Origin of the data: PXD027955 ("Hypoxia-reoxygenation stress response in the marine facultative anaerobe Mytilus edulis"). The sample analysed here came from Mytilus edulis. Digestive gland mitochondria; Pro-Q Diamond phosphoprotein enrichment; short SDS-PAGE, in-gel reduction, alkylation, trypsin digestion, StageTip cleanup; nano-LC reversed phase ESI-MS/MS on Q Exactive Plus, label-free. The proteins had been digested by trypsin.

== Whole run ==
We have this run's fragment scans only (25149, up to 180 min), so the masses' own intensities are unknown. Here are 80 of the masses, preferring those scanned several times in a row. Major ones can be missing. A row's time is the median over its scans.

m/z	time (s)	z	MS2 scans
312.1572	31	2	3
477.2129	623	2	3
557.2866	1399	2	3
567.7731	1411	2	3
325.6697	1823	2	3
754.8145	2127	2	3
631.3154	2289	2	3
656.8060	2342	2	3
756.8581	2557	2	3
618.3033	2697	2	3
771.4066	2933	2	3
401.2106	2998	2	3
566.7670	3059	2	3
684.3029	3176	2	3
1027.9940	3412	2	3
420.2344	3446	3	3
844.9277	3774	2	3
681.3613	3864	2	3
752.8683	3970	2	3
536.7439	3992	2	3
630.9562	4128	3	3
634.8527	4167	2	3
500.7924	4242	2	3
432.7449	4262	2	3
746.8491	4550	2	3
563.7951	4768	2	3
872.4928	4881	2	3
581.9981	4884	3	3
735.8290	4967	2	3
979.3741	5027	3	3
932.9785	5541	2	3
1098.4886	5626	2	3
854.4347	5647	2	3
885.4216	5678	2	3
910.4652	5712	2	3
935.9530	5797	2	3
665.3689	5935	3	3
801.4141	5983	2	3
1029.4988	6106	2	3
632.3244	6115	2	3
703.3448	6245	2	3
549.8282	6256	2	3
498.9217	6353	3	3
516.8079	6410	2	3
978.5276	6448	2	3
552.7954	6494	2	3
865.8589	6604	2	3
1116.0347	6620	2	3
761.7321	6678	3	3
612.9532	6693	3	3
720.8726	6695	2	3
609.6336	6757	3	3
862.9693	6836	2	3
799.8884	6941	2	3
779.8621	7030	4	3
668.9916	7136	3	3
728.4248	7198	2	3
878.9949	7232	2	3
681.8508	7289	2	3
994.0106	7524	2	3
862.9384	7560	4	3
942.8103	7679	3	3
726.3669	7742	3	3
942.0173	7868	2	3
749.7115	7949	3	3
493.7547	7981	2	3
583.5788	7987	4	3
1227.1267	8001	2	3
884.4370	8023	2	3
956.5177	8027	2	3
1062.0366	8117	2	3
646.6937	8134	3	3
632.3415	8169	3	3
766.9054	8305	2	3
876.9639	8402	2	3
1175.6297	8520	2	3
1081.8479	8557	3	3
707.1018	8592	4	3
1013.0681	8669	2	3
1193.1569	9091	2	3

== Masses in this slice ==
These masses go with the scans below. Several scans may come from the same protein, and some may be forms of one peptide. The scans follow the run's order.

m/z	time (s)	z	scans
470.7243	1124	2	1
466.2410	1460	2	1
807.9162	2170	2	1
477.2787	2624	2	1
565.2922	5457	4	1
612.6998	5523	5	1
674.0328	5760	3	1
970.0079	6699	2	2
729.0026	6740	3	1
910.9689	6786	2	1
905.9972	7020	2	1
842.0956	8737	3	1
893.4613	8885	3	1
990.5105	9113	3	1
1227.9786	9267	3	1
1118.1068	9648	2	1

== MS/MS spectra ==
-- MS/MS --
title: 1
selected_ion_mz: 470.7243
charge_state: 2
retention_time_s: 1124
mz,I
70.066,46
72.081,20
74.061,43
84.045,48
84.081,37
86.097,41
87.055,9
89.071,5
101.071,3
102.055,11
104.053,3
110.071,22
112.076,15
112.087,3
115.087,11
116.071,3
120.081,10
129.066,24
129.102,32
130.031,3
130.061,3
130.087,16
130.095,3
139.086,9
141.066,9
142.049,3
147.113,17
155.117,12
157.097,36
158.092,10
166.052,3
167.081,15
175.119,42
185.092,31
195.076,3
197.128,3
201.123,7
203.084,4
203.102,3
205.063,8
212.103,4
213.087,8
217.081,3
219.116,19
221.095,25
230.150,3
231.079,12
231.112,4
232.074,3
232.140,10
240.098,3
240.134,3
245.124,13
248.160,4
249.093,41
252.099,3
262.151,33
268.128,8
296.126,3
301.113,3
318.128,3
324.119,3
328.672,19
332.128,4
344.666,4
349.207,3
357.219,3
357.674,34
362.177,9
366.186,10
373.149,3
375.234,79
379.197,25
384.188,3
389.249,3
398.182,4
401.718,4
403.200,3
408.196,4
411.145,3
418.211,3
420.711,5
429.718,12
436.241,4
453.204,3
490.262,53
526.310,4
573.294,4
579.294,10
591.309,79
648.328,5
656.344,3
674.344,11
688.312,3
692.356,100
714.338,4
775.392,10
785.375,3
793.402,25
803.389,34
Labelled peaks:
74.061: immonium T
86.097: immonium L/I
104.053: immonium M
112.087: immonium R-NH3
158.092: y1-NH3
175.119: y1
185.092: b2-CH4SO
201.123: int. LS
203.102: int. TT
217.081: int. TD
221.095: a2
231.079: b2-H2O
245.124: y2-NH3
249.093: b2
262.151: y2
318.128: int. TTD
332.128: b3-H2O
375.234: y3
490.262: y4
573.294: y5-H2O
591.309: y5
674.344: y6-H2O
692.356: y6
775.392: y7-H2O
793.402: y7
ID: M[Oxidation]TTTDLSR
How sure: 0.99
Protein: RP-L4e (MEDL_41054, A0A8S3T394)

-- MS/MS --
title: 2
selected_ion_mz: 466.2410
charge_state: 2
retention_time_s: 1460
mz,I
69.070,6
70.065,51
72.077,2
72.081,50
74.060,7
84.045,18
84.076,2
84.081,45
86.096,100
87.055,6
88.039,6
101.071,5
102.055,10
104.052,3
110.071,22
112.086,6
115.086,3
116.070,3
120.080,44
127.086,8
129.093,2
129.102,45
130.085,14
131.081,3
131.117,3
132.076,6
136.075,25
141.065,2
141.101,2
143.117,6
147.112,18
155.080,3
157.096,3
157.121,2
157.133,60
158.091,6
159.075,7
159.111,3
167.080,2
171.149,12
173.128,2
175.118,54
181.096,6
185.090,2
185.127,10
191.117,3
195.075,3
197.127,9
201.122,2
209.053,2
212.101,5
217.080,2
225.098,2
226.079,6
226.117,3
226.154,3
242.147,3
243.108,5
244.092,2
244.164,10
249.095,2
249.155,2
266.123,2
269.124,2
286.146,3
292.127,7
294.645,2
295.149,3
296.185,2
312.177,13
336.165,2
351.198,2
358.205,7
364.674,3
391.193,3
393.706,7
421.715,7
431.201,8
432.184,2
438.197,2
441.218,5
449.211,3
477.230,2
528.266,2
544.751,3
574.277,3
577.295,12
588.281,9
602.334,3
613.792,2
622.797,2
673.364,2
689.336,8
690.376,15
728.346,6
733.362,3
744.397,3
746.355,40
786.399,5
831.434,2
Labelled peaks:
74.060: immonium T
84.045: immonium E-H2O
86.096: immonium L/I
102.055: immonium E
110.071: immonium H
112.086: immonium R-NH3
120.080: immonium F
131.081: int. GT-CO
141.065: int. GT-H2O
157.133: a2
158.091: y1-NH3
159.075: int. GT
175.118: y1
185.127: b2
242.147: b3
294.645: y4 2+
295.149: y2-NH3
312.177: y2
336.165: y5-H2O 2+
364.674: y6-H2O 2+
421.715: y7-NH3 2+
441.218: y3
588.281: y4
689.336: y5
728.346: y6-H2O
746.355: y6
ID: AIGTFEHR via the M+1 peak
How sure: 0.90
Protein: Thioredoxin domain-containing protein (MEDL_39395, A0A8S3T5W7)

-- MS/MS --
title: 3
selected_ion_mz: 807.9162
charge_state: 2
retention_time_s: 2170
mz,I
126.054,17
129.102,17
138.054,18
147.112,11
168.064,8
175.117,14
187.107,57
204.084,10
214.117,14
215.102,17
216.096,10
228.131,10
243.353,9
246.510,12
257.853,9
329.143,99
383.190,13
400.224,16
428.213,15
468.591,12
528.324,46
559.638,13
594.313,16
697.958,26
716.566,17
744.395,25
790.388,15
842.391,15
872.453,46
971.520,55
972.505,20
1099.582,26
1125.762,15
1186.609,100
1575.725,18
Labelled peaks:
129.102: y1-H2O
147.112: y1
187.107: a2
214.117: int. VN
215.102: b2
216.096: int. SQ
228.131: int. QV
329.143: b3
428.213: b4
528.324: y4
744.395: y6
872.453: y7
971.520: y8
1099.582: y9
1186.609: y10
ID: DVNVSQVQSEPQRK via the M+1 peak
How sure: 0.99
Protein: Cytochrome b-c1 complex subunit Rieske, mitochondrial (MEDL_60167, A0A8S3V1V5)

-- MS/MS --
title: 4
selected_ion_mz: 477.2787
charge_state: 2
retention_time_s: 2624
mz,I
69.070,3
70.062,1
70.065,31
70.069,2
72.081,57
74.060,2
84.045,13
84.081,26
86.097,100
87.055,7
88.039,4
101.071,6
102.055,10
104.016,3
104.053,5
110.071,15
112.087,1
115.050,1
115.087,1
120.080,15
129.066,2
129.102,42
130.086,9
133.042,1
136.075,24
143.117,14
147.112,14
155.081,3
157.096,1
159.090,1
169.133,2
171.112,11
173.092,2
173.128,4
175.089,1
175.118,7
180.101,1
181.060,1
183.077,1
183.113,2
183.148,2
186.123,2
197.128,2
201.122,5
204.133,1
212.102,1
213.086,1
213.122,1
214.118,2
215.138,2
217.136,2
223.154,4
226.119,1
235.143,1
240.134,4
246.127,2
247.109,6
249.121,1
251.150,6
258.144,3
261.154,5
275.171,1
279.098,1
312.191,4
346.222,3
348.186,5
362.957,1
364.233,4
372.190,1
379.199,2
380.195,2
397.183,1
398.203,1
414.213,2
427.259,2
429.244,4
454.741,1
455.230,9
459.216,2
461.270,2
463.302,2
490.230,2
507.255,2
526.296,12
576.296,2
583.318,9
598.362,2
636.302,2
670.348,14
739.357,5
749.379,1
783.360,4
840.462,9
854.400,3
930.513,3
Labelled peaks:
70.065: immonium P
84.081: immonium K-NH3
86.097: immonium L/I
129.102: y1-H2O
130.086: y1-NH3
143.117: a2
147.112: y1
171.112: b2
186.123: y2-H2O
204.133: y2
226.119: int. PGA
258.144: y3-NH3
275.171: y3
429.244: y5
526.296: y6
583.318: y7
670.348: y8
840.462: y10
ID: IGLSGPPGAGK
How sure: 0.90
Protein: ArgK (MEDL_58301, A0A8S3UVS9)

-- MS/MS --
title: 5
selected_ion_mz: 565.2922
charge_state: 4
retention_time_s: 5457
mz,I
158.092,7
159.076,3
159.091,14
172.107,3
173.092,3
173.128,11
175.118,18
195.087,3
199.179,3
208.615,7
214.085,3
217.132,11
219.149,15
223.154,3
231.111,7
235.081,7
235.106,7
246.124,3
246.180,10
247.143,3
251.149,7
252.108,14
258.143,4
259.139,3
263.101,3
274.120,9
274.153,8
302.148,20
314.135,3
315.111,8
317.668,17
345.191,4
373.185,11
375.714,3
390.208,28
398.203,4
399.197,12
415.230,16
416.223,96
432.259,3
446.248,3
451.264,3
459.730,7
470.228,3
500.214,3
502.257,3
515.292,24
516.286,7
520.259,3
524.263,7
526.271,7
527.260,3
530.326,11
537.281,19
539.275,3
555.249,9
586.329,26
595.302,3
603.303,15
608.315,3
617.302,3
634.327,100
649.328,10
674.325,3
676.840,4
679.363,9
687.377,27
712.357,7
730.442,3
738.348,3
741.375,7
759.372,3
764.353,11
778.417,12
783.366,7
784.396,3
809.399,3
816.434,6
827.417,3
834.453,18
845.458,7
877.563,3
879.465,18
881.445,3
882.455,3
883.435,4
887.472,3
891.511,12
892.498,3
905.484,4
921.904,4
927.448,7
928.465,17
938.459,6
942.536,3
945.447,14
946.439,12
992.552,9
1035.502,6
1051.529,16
Labelled peaks:
158.092: y1-NH3
173.092: int. TA
175.118: y1
208.615: y4 2+
235.081: b2-NH3
246.124: int. IC[Carbamidomethyl]-CO
252.108: b2
274.120: int. IC[Carbamidomethyl]
302.148: y3-NH3
315.111: int. C[Carbamidomethyl]PG
373.185: int. PGFA
399.197: y4-NH3
416.223: y4
446.248: b8 2+
515.292: y5
524.263: b14 3+
526.271: b9 2+
586.329: y6
595.302: y12-NH3 2+
603.303: b11 2+
608.315: b5
676.840: b12 2+
687.377: y7
712.357: b13 2+
778.417: b7
816.434: y8-H2O
827.417: b15-H2O 2+
834.453: y8
887.472: y9-H2O
891.511: b8
905.484: y9
1051.529: b9
ID: NHKLDAVIC[Carbamidomethyl]PGFAFTAVPSGR via the M+1 peak
How sure: 0.99
Protein: fatty acid amide hydrolase (MEDL_8387, A0A8S3QD09)

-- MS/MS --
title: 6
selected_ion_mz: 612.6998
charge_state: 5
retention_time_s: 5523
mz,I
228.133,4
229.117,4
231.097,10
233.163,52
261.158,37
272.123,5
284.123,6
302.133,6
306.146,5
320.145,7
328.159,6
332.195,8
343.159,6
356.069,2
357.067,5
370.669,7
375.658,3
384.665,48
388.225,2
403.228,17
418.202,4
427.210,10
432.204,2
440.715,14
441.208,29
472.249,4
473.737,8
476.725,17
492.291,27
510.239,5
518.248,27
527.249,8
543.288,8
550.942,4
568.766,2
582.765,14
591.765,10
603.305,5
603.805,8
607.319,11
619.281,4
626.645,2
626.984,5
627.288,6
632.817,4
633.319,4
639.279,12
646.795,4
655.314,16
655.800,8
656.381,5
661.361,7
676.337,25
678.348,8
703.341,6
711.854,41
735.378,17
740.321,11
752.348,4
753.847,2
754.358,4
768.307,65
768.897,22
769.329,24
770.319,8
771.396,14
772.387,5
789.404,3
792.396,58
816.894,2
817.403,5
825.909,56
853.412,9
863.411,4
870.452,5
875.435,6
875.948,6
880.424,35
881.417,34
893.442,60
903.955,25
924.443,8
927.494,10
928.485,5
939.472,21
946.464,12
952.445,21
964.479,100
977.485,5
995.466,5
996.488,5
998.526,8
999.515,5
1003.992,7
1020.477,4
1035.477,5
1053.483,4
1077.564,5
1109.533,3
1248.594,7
Labelled peaks:
228.133: int. AGV
229.117: int. DL
231.097: int. TE
272.123: int. GVD
284.123: int. ATE-H2O
302.133: int. ATE
320.145: b5 2+
328.159: y5 2+
343.159: int. AGVD
375.658: b6-H2O 2+
384.665: b6 2+
403.228: y3
432.204: b7-H2O 2+
440.715: y7 2+
441.208: b7 2+
472.249: int. SLRD
476.725: b8 2+
510.239: b4
518.248: y4
527.249: b9 2+
550.942: y14 3+
582.765: b10-H2O 2+
591.765: b10 2+
626.645: y17 3+
626.984: y17 3+ M+1
627.288: b11 2+
632.817: y10 2+
633.319: y10 2+ M+1
639.279: b5
646.795: b12-H2O 2+
655.314: y5
655.800: b12 2+
676.337: y11 2+
703.341: y19 3+
711.854: y12 2+
753.847: b14-H2O 2+
816.894: y14-H2O 2+
817.403: y14-NH3 2+
825.909: y14 2+
853.412: a7
875.435: y15 2+
880.424: y7
881.417: b7
903.955: y16 2+
924.443: a8
939.472: y17 2+
952.445: b8
1003.992: y18 2+
1035.477: b9-H2O
1053.483: b9
ID: HRSEEEIATEAGVDLASLRDPQHDLDR
How sure: 0.99
Protein: Cytochrome b-c1 complex subunit Rieske, mitochondrial (MEDL_60167, A0A8S3V1V5)

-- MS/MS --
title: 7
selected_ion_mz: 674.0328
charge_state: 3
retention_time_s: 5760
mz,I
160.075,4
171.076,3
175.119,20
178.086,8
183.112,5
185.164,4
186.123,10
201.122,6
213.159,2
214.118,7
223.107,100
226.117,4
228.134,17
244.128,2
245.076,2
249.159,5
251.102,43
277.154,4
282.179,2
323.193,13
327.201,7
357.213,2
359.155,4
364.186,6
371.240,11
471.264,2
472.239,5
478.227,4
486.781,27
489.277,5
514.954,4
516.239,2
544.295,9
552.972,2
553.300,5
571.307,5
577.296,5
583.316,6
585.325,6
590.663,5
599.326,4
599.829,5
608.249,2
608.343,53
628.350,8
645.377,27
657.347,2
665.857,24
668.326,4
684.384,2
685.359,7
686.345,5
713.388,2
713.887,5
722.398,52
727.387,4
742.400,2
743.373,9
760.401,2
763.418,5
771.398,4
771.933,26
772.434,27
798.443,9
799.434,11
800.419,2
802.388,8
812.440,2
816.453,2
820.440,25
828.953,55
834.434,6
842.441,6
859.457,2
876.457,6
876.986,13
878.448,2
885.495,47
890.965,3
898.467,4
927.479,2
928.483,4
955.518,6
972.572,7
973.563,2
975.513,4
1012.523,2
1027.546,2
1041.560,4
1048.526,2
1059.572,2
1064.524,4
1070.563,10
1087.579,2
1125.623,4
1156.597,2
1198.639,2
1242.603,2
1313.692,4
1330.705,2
Labelled peaks:
175.119: y1
183.112: int. SL-H2O
185.164: int. VL-CO
186.123: int. NV-CO
201.122: int. SL
213.159: int. VL
214.118: int. NV
223.107: a2
228.134: int. LN
244.128: int. DK
249.159: int. YL-CO
251.102: b2
277.154: int. YL
323.193: y5 2+
327.201: int. LNV
357.213: int. LDK
359.155: int. DKD
364.186: b3
471.264: int. NSLR
472.239: int. LDKD
478.227: b4
486.781: y8 2+
544.295: y9 2+
552.972: y14 3+
577.296: b5
590.663: y15 3+
599.829: y10-NH3 2+
608.343: y10 2+
628.350: y5-NH3
645.377: y5
657.347: y11-NH3 2+
665.857: y11 2+
713.388: y12-H2O 2+
713.887: y12-NH3 2+
722.398: y12 2+
742.400: y6-H2O
743.373: y6-NH3
760.401: y6
763.418: y13-NH3 2+
771.933: y13 2+
772.434: y13 2+ M+1
820.440: y14-NH3 2+
828.953: y14 2+
842.441: y7-NH3
876.986: y15-NH3 2+
885.495: y15 2+
1048.526: b9
1070.563: y9-NH3
1087.579: y9
1330.705: y11
ID: SYLNVLDKDIVDNSLRR
How sure: 0.99
Protein: fatty acid amide hydrolase (MEDL_8387, A0A8S3QD09)

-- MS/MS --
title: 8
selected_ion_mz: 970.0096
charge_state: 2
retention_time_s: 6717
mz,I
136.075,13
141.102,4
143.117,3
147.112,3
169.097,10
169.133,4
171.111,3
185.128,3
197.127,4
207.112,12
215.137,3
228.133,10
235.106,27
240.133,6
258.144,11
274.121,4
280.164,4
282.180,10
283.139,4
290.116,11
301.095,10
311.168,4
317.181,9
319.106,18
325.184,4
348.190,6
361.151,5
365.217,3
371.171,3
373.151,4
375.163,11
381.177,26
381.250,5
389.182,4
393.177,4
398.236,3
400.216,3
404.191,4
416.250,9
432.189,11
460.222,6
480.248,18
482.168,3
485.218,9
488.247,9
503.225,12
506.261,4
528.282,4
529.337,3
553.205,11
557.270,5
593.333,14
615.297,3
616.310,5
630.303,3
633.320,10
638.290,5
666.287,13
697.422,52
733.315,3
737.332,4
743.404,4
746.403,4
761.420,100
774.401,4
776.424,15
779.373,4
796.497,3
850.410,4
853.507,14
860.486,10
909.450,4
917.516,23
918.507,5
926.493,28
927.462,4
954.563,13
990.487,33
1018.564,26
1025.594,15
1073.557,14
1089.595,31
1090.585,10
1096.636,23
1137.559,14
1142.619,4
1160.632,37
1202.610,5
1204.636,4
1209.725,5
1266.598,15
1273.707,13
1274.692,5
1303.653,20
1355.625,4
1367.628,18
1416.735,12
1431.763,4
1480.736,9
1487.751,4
Labelled peaks:
136.075: immonium Y
147.112: y1
207.112: a2
235.106: b2
240.133: int. TGV-H2O
258.144: int. TGV
282.180: int. PAL
301.095: int. C[Carbamidomethyl]SA-H2O
317.181: y3-CH4SO
319.106: int. C[Carbamidomethyl]SA
325.184: int. GVPA
348.190: b3
361.151: int. IC[Carbamidomethyl]S
381.177: y3
381.250: int. VPAL
416.250: y4-CH4SO
432.189: int. AIC[Carbamidomethyl]S
480.248: y4
528.282: int. PALVM[Oxidation]
529.337: y5-CH4SO
593.333: y5
666.287: b6
697.422: y7-CH4SO
743.404: y7-H2O
761.420: y7
779.373: b7
850.410: b8
853.507: y9-CH4SO
860.486: y8
917.516: y9
954.563: y10-CH4SO
1018.564: y10
1025.594: y11-CH4SO
1089.595: y11
1096.636: y12-CH4SO
1142.619: y12-H2O
1160.632: y12
1273.707: y13
1431.763: y15
ID: YAIC[Carbamidomethyl]SAIAATGVPALVM[Oxidation]SK
How sure: 0.99
Protein: RP-L4e (MEDL_41054, A0A8S3T394)

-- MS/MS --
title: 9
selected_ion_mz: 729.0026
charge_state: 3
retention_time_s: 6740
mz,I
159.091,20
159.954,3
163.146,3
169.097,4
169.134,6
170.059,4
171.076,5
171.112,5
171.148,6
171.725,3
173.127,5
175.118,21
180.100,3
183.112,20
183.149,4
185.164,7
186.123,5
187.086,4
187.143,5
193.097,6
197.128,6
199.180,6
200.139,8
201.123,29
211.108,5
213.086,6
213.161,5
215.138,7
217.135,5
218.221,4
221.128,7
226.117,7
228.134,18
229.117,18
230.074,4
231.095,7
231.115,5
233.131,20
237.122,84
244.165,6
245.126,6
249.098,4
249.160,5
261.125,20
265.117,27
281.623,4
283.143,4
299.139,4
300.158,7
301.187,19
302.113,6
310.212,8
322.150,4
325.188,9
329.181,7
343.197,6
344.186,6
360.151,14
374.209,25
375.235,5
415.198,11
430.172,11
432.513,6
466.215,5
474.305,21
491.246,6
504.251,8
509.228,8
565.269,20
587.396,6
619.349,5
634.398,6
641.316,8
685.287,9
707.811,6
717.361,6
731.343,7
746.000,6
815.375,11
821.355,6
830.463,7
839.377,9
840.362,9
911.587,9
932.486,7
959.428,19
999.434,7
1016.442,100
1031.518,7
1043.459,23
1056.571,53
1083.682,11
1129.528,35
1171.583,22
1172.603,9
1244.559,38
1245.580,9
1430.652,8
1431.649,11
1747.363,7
Labelled peaks:
159.091: immonium W
175.118: y1
228.134: int. IGG
237.122: a2
245.126: y2-NH3
265.117: b2
415.198: int. LWD
491.246: int. FTEL
504.251: y4
565.269: y11 2+
641.316: y5
815.375: y7
959.428: y9
999.434: y10-NH3
1016.442: y10
1129.528: y11
1244.559: y12
1430.652: y13
1431.649: y13 M+1
ID: TYFTELWDIGGSSSHQNSR
How sure: 0.99
Protein: Rab-like protein 3 (MEDL_32539, A0A8S3SBA4)

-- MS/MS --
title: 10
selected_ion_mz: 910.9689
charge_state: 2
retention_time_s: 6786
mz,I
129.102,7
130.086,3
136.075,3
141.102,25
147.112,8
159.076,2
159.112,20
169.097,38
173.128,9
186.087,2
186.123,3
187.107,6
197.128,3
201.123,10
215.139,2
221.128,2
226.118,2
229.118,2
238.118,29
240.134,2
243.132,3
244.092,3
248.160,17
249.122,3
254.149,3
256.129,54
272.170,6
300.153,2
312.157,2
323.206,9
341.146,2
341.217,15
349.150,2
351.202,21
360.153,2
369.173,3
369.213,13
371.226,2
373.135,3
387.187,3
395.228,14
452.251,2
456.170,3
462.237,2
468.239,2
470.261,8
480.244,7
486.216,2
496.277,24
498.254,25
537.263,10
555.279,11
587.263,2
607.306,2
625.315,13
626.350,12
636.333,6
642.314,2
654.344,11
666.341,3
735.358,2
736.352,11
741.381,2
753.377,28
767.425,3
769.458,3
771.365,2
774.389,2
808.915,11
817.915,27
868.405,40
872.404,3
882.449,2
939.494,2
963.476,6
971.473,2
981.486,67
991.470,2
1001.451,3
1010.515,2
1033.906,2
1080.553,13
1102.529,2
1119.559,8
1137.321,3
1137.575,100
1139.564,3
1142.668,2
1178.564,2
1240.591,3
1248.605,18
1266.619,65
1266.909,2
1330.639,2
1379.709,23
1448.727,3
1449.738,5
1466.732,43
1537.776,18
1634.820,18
Labelled peaks:
129.102: y1-H2O
130.086: y1-NH3
147.112: y1
159.076: int. AS
159.112: a2
169.097: b2-H2O
173.128: int. SL-CO
187.107: b2
197.128: int. VP
201.123: int. SL
215.139: int. LE-CO
221.128: int. TF-CO
229.118: int. LD
238.118: int. PAS-H2O
243.132: int. LE
244.092: int. DQ
248.160: y2
249.122: int. TF
256.129: int. PAS
300.153: int. LEG
369.213: int. PASL
373.135: int. DQE
387.187: int. SLEG
395.228: y3
486.216: int. LDQE
496.277: y4
498.254: int. PASLE
555.279: int. PASLEG
607.306: y5-H2O
625.315: y5
666.341: b7-H2O
735.358: y6-H2O
736.352: y6-NH3
741.381: b8
753.377: y6
808.915: y15-H2O 2+
817.915: y15 2+
868.405: y7
963.476: y8-H2O
981.486: y8
1080.553: y9
1119.559: y10-H2O
1137.575: y10
1248.605: y11-H2O
1266.619: y11
1379.709: y12
1448.727: y13-H2O
1449.738: y13-H2O M+1
1466.732: y13
1537.776: y14
1634.820: y15
ID: SVPASLEGVLDQETFTK
How sure: 0.99
Protein: CAAX prenyl protease (MEDL_49156, A0A8S3TYI6)

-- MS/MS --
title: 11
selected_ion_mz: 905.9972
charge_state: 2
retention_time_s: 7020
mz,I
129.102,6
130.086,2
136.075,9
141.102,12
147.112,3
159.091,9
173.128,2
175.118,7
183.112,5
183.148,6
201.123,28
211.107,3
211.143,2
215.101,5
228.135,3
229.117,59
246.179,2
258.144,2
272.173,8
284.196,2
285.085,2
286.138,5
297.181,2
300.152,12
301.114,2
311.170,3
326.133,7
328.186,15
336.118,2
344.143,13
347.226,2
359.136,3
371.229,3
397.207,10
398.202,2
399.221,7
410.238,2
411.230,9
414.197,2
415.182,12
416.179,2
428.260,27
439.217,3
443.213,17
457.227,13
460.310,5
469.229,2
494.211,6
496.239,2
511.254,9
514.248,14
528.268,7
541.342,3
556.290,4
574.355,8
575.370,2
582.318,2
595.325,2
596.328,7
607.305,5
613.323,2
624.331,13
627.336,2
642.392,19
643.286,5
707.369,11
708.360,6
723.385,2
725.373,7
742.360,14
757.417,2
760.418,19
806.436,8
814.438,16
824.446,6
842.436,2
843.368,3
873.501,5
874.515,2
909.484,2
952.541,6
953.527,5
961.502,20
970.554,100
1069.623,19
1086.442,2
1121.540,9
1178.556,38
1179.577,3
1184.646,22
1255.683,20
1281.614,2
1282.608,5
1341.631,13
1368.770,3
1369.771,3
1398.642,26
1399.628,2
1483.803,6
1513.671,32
Labelled peaks:
129.102: y1-H2O
130.086: y1-NH3
147.112: y1
183.148: int. PI-CO
201.123: a2
211.107: b2-H2O
211.143: int. PI
215.101: int. VD
228.135: int. NL
229.117: b2
246.179: y2
286.138: int. ADV
300.152: int. DLA
301.114: int. GEN
326.133: int. EVD-H2O
328.186: b3
344.143: int. EVD
347.226: y3
397.207: int. PIGE
399.221: int. VDLA
414.197: int. IGEN
415.182: int. DLAD
443.213: b4
457.227: int. EVDL
460.310: y4
556.290: b5
574.355: y5
624.331: int. PIGENL
627.336: b6
742.360: b7
760.418: y7
873.501: y8
952.541: y9-H2O
953.527: y9-NH3
970.554: y9
1069.623: y10
1184.646: y11
1255.683: y12
1368.770: y13
1369.771: y13 M+1
1483.803: y14
ID: VEVDLADVPIGENLTVK
How sure: 0.99
Protein: Cytochrome b-c1 complex subunit Rieske, mitochondrial (MEDL_60167, A0A8S3V1V5)
Probably co-isolated: IWDGYGC[Carbamidomethyl]FGDTLPGVR, charge 2, m/z 906.92; its peaks: y1 175.118, y4 428.260, y5 541.342, y6 642.392, y7 757.417, y8 814.438, y9 961.502, y10 1121.540, y11 1178.556, y13 1398.642, y14 1513.671

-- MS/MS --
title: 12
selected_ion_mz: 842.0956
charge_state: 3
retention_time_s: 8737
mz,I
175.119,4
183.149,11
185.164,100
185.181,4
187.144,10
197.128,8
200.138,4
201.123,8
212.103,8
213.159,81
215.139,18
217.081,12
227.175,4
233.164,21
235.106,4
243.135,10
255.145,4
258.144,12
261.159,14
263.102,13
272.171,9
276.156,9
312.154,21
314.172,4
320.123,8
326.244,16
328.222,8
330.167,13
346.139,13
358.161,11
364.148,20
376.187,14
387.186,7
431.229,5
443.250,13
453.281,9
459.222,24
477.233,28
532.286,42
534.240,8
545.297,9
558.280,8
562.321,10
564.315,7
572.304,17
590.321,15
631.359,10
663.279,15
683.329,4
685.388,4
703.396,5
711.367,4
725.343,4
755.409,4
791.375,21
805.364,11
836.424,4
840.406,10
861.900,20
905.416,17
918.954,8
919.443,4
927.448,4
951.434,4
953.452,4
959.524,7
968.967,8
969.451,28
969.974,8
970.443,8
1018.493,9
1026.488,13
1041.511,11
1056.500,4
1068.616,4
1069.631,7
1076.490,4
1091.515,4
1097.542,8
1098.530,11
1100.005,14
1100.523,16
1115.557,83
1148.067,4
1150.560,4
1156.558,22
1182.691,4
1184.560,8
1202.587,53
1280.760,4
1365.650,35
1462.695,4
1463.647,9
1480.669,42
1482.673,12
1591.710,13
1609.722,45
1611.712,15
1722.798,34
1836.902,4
Labelled peaks:
185.164: a2
187.144: int. TL-CO
197.128: int. TL-H2O
213.159: b2
215.139: int. TL
217.081: int. DT
227.175: int. LL
233.164: int. LF-CO
235.106: int. FD-CO
243.135: int. LE
258.144: y2-H2O
261.159: int. LF
263.102: int. FD
276.156: y2
312.154: int. DTL-H2O
326.244: b3
328.222: int. TLL
330.167: int. DTL
346.139: int. FDT-H2O
358.161: int. LED
364.148: int. FDT
376.187: int. LFD
387.186: y3-H2O
443.250: int. DTLL
453.281: int. PLNK
477.233: int. LFDT
534.240: y4
558.280: y9 2+
663.279: y5
683.329: y11 2+
711.367: int. PLNKEE
791.375: y6
805.364: y13 2+
836.424: parent-NH3 3+
861.900: y14 2+
905.416: y7
968.967: y16 2+
1018.493: y8
1026.488: y17 2+
1091.515: y18-NH3 2+
1097.542: y9-H2O
1098.530: y9-NH3
1100.005: y18 2+
1115.557: y9
1156.558: y19 2+
1184.560: y10-H2O
1202.587: y10
1365.650: y11
1463.647: y12-NH3
1480.669: y12
1591.710: y13-H2O
1609.722: y13
1722.798: y14
ID: IVLFDTLLEDYSPLNKEEEEK
How sure: 0.99
Protein: CAAX prenyl protease (MEDL_49156, A0A8S3TYI6)

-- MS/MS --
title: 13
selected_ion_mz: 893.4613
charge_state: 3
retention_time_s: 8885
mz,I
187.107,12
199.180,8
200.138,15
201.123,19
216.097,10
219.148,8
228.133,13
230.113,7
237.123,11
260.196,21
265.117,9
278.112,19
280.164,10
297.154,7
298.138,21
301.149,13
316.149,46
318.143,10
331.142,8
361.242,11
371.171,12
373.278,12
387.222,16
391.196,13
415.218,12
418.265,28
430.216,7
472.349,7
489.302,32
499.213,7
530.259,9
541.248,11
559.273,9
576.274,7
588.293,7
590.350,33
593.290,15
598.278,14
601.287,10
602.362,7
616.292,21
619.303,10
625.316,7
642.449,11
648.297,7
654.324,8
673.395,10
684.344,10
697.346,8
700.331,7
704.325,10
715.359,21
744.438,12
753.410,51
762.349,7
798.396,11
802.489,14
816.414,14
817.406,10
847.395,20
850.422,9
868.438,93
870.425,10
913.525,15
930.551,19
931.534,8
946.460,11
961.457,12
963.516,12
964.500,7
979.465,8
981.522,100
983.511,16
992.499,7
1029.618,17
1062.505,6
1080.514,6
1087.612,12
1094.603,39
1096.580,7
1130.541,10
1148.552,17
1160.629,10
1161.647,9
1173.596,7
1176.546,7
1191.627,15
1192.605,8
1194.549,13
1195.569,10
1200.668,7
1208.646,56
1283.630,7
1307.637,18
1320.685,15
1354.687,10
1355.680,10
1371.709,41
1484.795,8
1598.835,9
Labelled peaks:
187.107: int. VS
200.138: int. NL-CO
201.123: b2
216.097: int. TN
228.133: int. NL
230.113: int. TAG
237.123: int. TY-CO
260.196: y2
265.117: int. TY
278.112: int. YN
298.138: b3-H2O
301.149: int. VSGG
316.149: b3
361.242: y3
387.222: a4
391.196: int. NLY
415.218: b4
418.265: y4
489.302: y5
559.273: b6
588.293: a7
590.350: y6
598.278: b7-H2O
616.292: b7
697.346: b8-H2O
715.359: b8
753.410: y7
798.396: b9-H2O
816.414: b9
850.422: y8-H2O
868.438: y8
961.457: b10-H2O
963.516: y9-H2O
964.500: y9-NH3
979.465: b10
981.522: y9
1062.505: b11-H2O
1080.514: b11
1094.603: y10
1173.596: y22-NH3 2+
1176.546: b12-H2O
1191.627: y11-NH3
1194.549: b12
1208.646: y11
1307.637: b13
1354.687: y12-NH3
1355.680: y12-NH3 M+1
1371.709: y12
1484.795: y13
1598.835: y14
ID: VTDVSGGVTYTNLYNLLDYTAGTLK
How sure: 0.99
Protein: fatty acid amide hydrolase (MEDL_8387, A0A8S3QD09)
Probably co-isolated: IIGC[Carbamidomethyl]THITAQTAVLIETLAALGASVR, charge 3, m/z 893.83; its peaks: y6 602.362, y7 673.395, y8 744.438, y11 1087.612

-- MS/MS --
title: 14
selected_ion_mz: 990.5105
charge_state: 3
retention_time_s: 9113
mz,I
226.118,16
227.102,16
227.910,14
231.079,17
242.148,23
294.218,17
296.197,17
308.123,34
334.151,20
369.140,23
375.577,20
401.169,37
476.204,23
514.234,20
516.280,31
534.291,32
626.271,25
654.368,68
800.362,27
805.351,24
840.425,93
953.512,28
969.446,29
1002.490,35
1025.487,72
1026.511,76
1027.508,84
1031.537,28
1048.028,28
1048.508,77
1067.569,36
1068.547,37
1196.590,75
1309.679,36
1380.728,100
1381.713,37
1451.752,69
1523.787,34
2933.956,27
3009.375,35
Labelled peaks:
296.197: b3-H2O
308.123: int. SYG
516.280: b5-H2O
534.291: b5
654.368: y6
840.425: y8
953.512: y9
1048.028: y21 2+
1067.569: y10
1196.590: y11
1309.679: y12
1380.728: y13
1451.752: y14
ID: LISYGLLDPSTDTAAAAIENIADAVTHAR
How sure: 0.90
Protein: GBF1 (MEDL_43724, A0A8S3TAM4)

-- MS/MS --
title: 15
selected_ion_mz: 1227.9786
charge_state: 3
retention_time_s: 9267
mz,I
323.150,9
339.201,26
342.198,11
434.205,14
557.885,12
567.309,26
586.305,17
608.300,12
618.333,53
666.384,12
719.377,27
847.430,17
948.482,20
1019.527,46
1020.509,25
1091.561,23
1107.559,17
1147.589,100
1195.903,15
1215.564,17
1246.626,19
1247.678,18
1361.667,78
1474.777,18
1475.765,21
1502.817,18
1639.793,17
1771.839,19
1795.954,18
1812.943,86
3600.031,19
Labelled peaks:
339.201: int. PQL
342.198: int. LID
567.309: int. PQLID
586.305: b5
618.333: y5
719.377: y6
847.430: y7
948.482: y8
1019.527: y9
1147.589: y11
1246.626: y12
1361.667: y13
1474.777: y14
1812.943: y17
ID: LTIEEILTNTDSYYIVPQLIDVGAATQTPFAQR via the M+1 peak
How sure: 0.85
Protein: MTTP (MEDL_52423, A0A8S3U2B6)

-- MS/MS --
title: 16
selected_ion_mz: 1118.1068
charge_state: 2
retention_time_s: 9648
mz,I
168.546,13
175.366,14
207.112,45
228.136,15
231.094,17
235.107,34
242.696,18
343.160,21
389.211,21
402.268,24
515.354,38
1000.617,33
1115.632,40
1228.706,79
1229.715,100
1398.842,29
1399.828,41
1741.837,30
Labelled peaks:
207.112: a2
228.136: int. VQ
235.107: b2
343.160: int. VQD
402.268: y4
515.354: y5
1000.617: y10
1115.632: y11
1228.706: y12
1229.715: y12 M+1
1398.842: y14
ID: SFVQDLM[Oxidation]GIIDVSADILALAK
How sure: 0.90
Protein: Cytochrome b-c1 complex subunit Rieske, mitochondrial (MEDL_60167, A0A8S3V1V5)

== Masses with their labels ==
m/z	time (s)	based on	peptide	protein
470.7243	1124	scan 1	M[Oxidation]TTTDLSR	RP-L4e (A0A8S3T394)
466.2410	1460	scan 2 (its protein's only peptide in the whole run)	AIGTFEHR via the M+1 peak	Thioredoxin domain-containing protein (A0A8S3T5W7) (rests on one peptide)
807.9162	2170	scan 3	DVNVSQVQSEPQRK via the M+1 peak	Cytochrome b-c1 complex subunit Rieske, mitochondrial (A0A8S3V1V5)
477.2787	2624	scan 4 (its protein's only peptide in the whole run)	IGLSGPPGAGK	ArgK (A0A8S3UVS9) (rests on one peptide)
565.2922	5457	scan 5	NHKLDAVIC[Carbamidomethyl]PGFAFTAVPSGR via the M+1 peak	fatty acid amide hydrolase (A0A8S3QD09)
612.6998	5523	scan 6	HRSEEEIATEAGVDLASLRDPQHDLDR	Cytochrome b-c1 complex subunit Rieske, mitochondrial (A0A8S3V1V5)
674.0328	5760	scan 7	SYLNVLDKDIVDNSLRR	fatty acid amide hydrolase (A0A8S3QD09)
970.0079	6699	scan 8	YAIC[Carbamidomethyl]SAIAATGVPALVM[Oxidation]SK	RP-L4e (A0A8S3T394)
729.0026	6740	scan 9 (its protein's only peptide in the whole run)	TYFTELWDIGGSSSHQNSR	Rab-like protein 3 (A0A8S3SBA4) (rests on one peptide)
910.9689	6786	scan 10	SVPASLEGVLDQETFTK	CAAX prenyl protease (A0A8S3TYI6)
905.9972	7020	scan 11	VEVDLADVPIGENLTVK	Cytochrome b-c1 complex subunit Rieske, mitochondrial (A0A8S3V1V5)
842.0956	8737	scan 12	IVLFDTLLEDYSPLNKEEEEK	CAAX prenyl protease (A0A8S3TYI6)
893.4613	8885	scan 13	VTDVSGGVTYTNLYNLLDYTAGTLK	fatty acid amide hydrolase (A0A8S3QD09)
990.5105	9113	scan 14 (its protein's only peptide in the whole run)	LISYGLLDPSTDTAAAAIENIADAVTHAR	GBF1 (A0A8S3TAM4) (rests on one peptide)
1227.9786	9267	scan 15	LTIEEILTNTDSYYIVPQLIDVGAATQTPFAQR via the M+1 peak	MTTP (A0A8S3U2B6)
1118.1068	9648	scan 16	SFVQDLM[Oxidation]GIIDVSADILALAK	Cytochrome b-c1 complex subunit Rieske, mitochondrial (A0A8S3V1V5)

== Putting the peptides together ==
- Scans 1 and 8: 2 peptides of RP-L4e (MEDL_41054, A0A8S3T394). These scans cover residues 131-149 and 293-300 of its 394 residues.
- Scans 3, 6, 11 and 16: 4 peptides of Cytochrome b-c1 complex subunit Rieske, mitochondrial (MEDL_60167, A0A8S3V1V5). These scans cover residues 93-106, 126-163 and 173-199 of its 269 residues.
- Scans 5, 7 and 13: 3 peptides of fatty acid amide hydrolase (MEDL_8387, A0A8S3QD09). These scans cover residues 352-368 and 432-477 of its 548 residues.
- Scans 10 and 12: 2 peptides of CAAX prenyl protease (MEDL_49156, A0A8S3TYI6). These scans cover residues 39-55 and 266-286 of its 477 residues.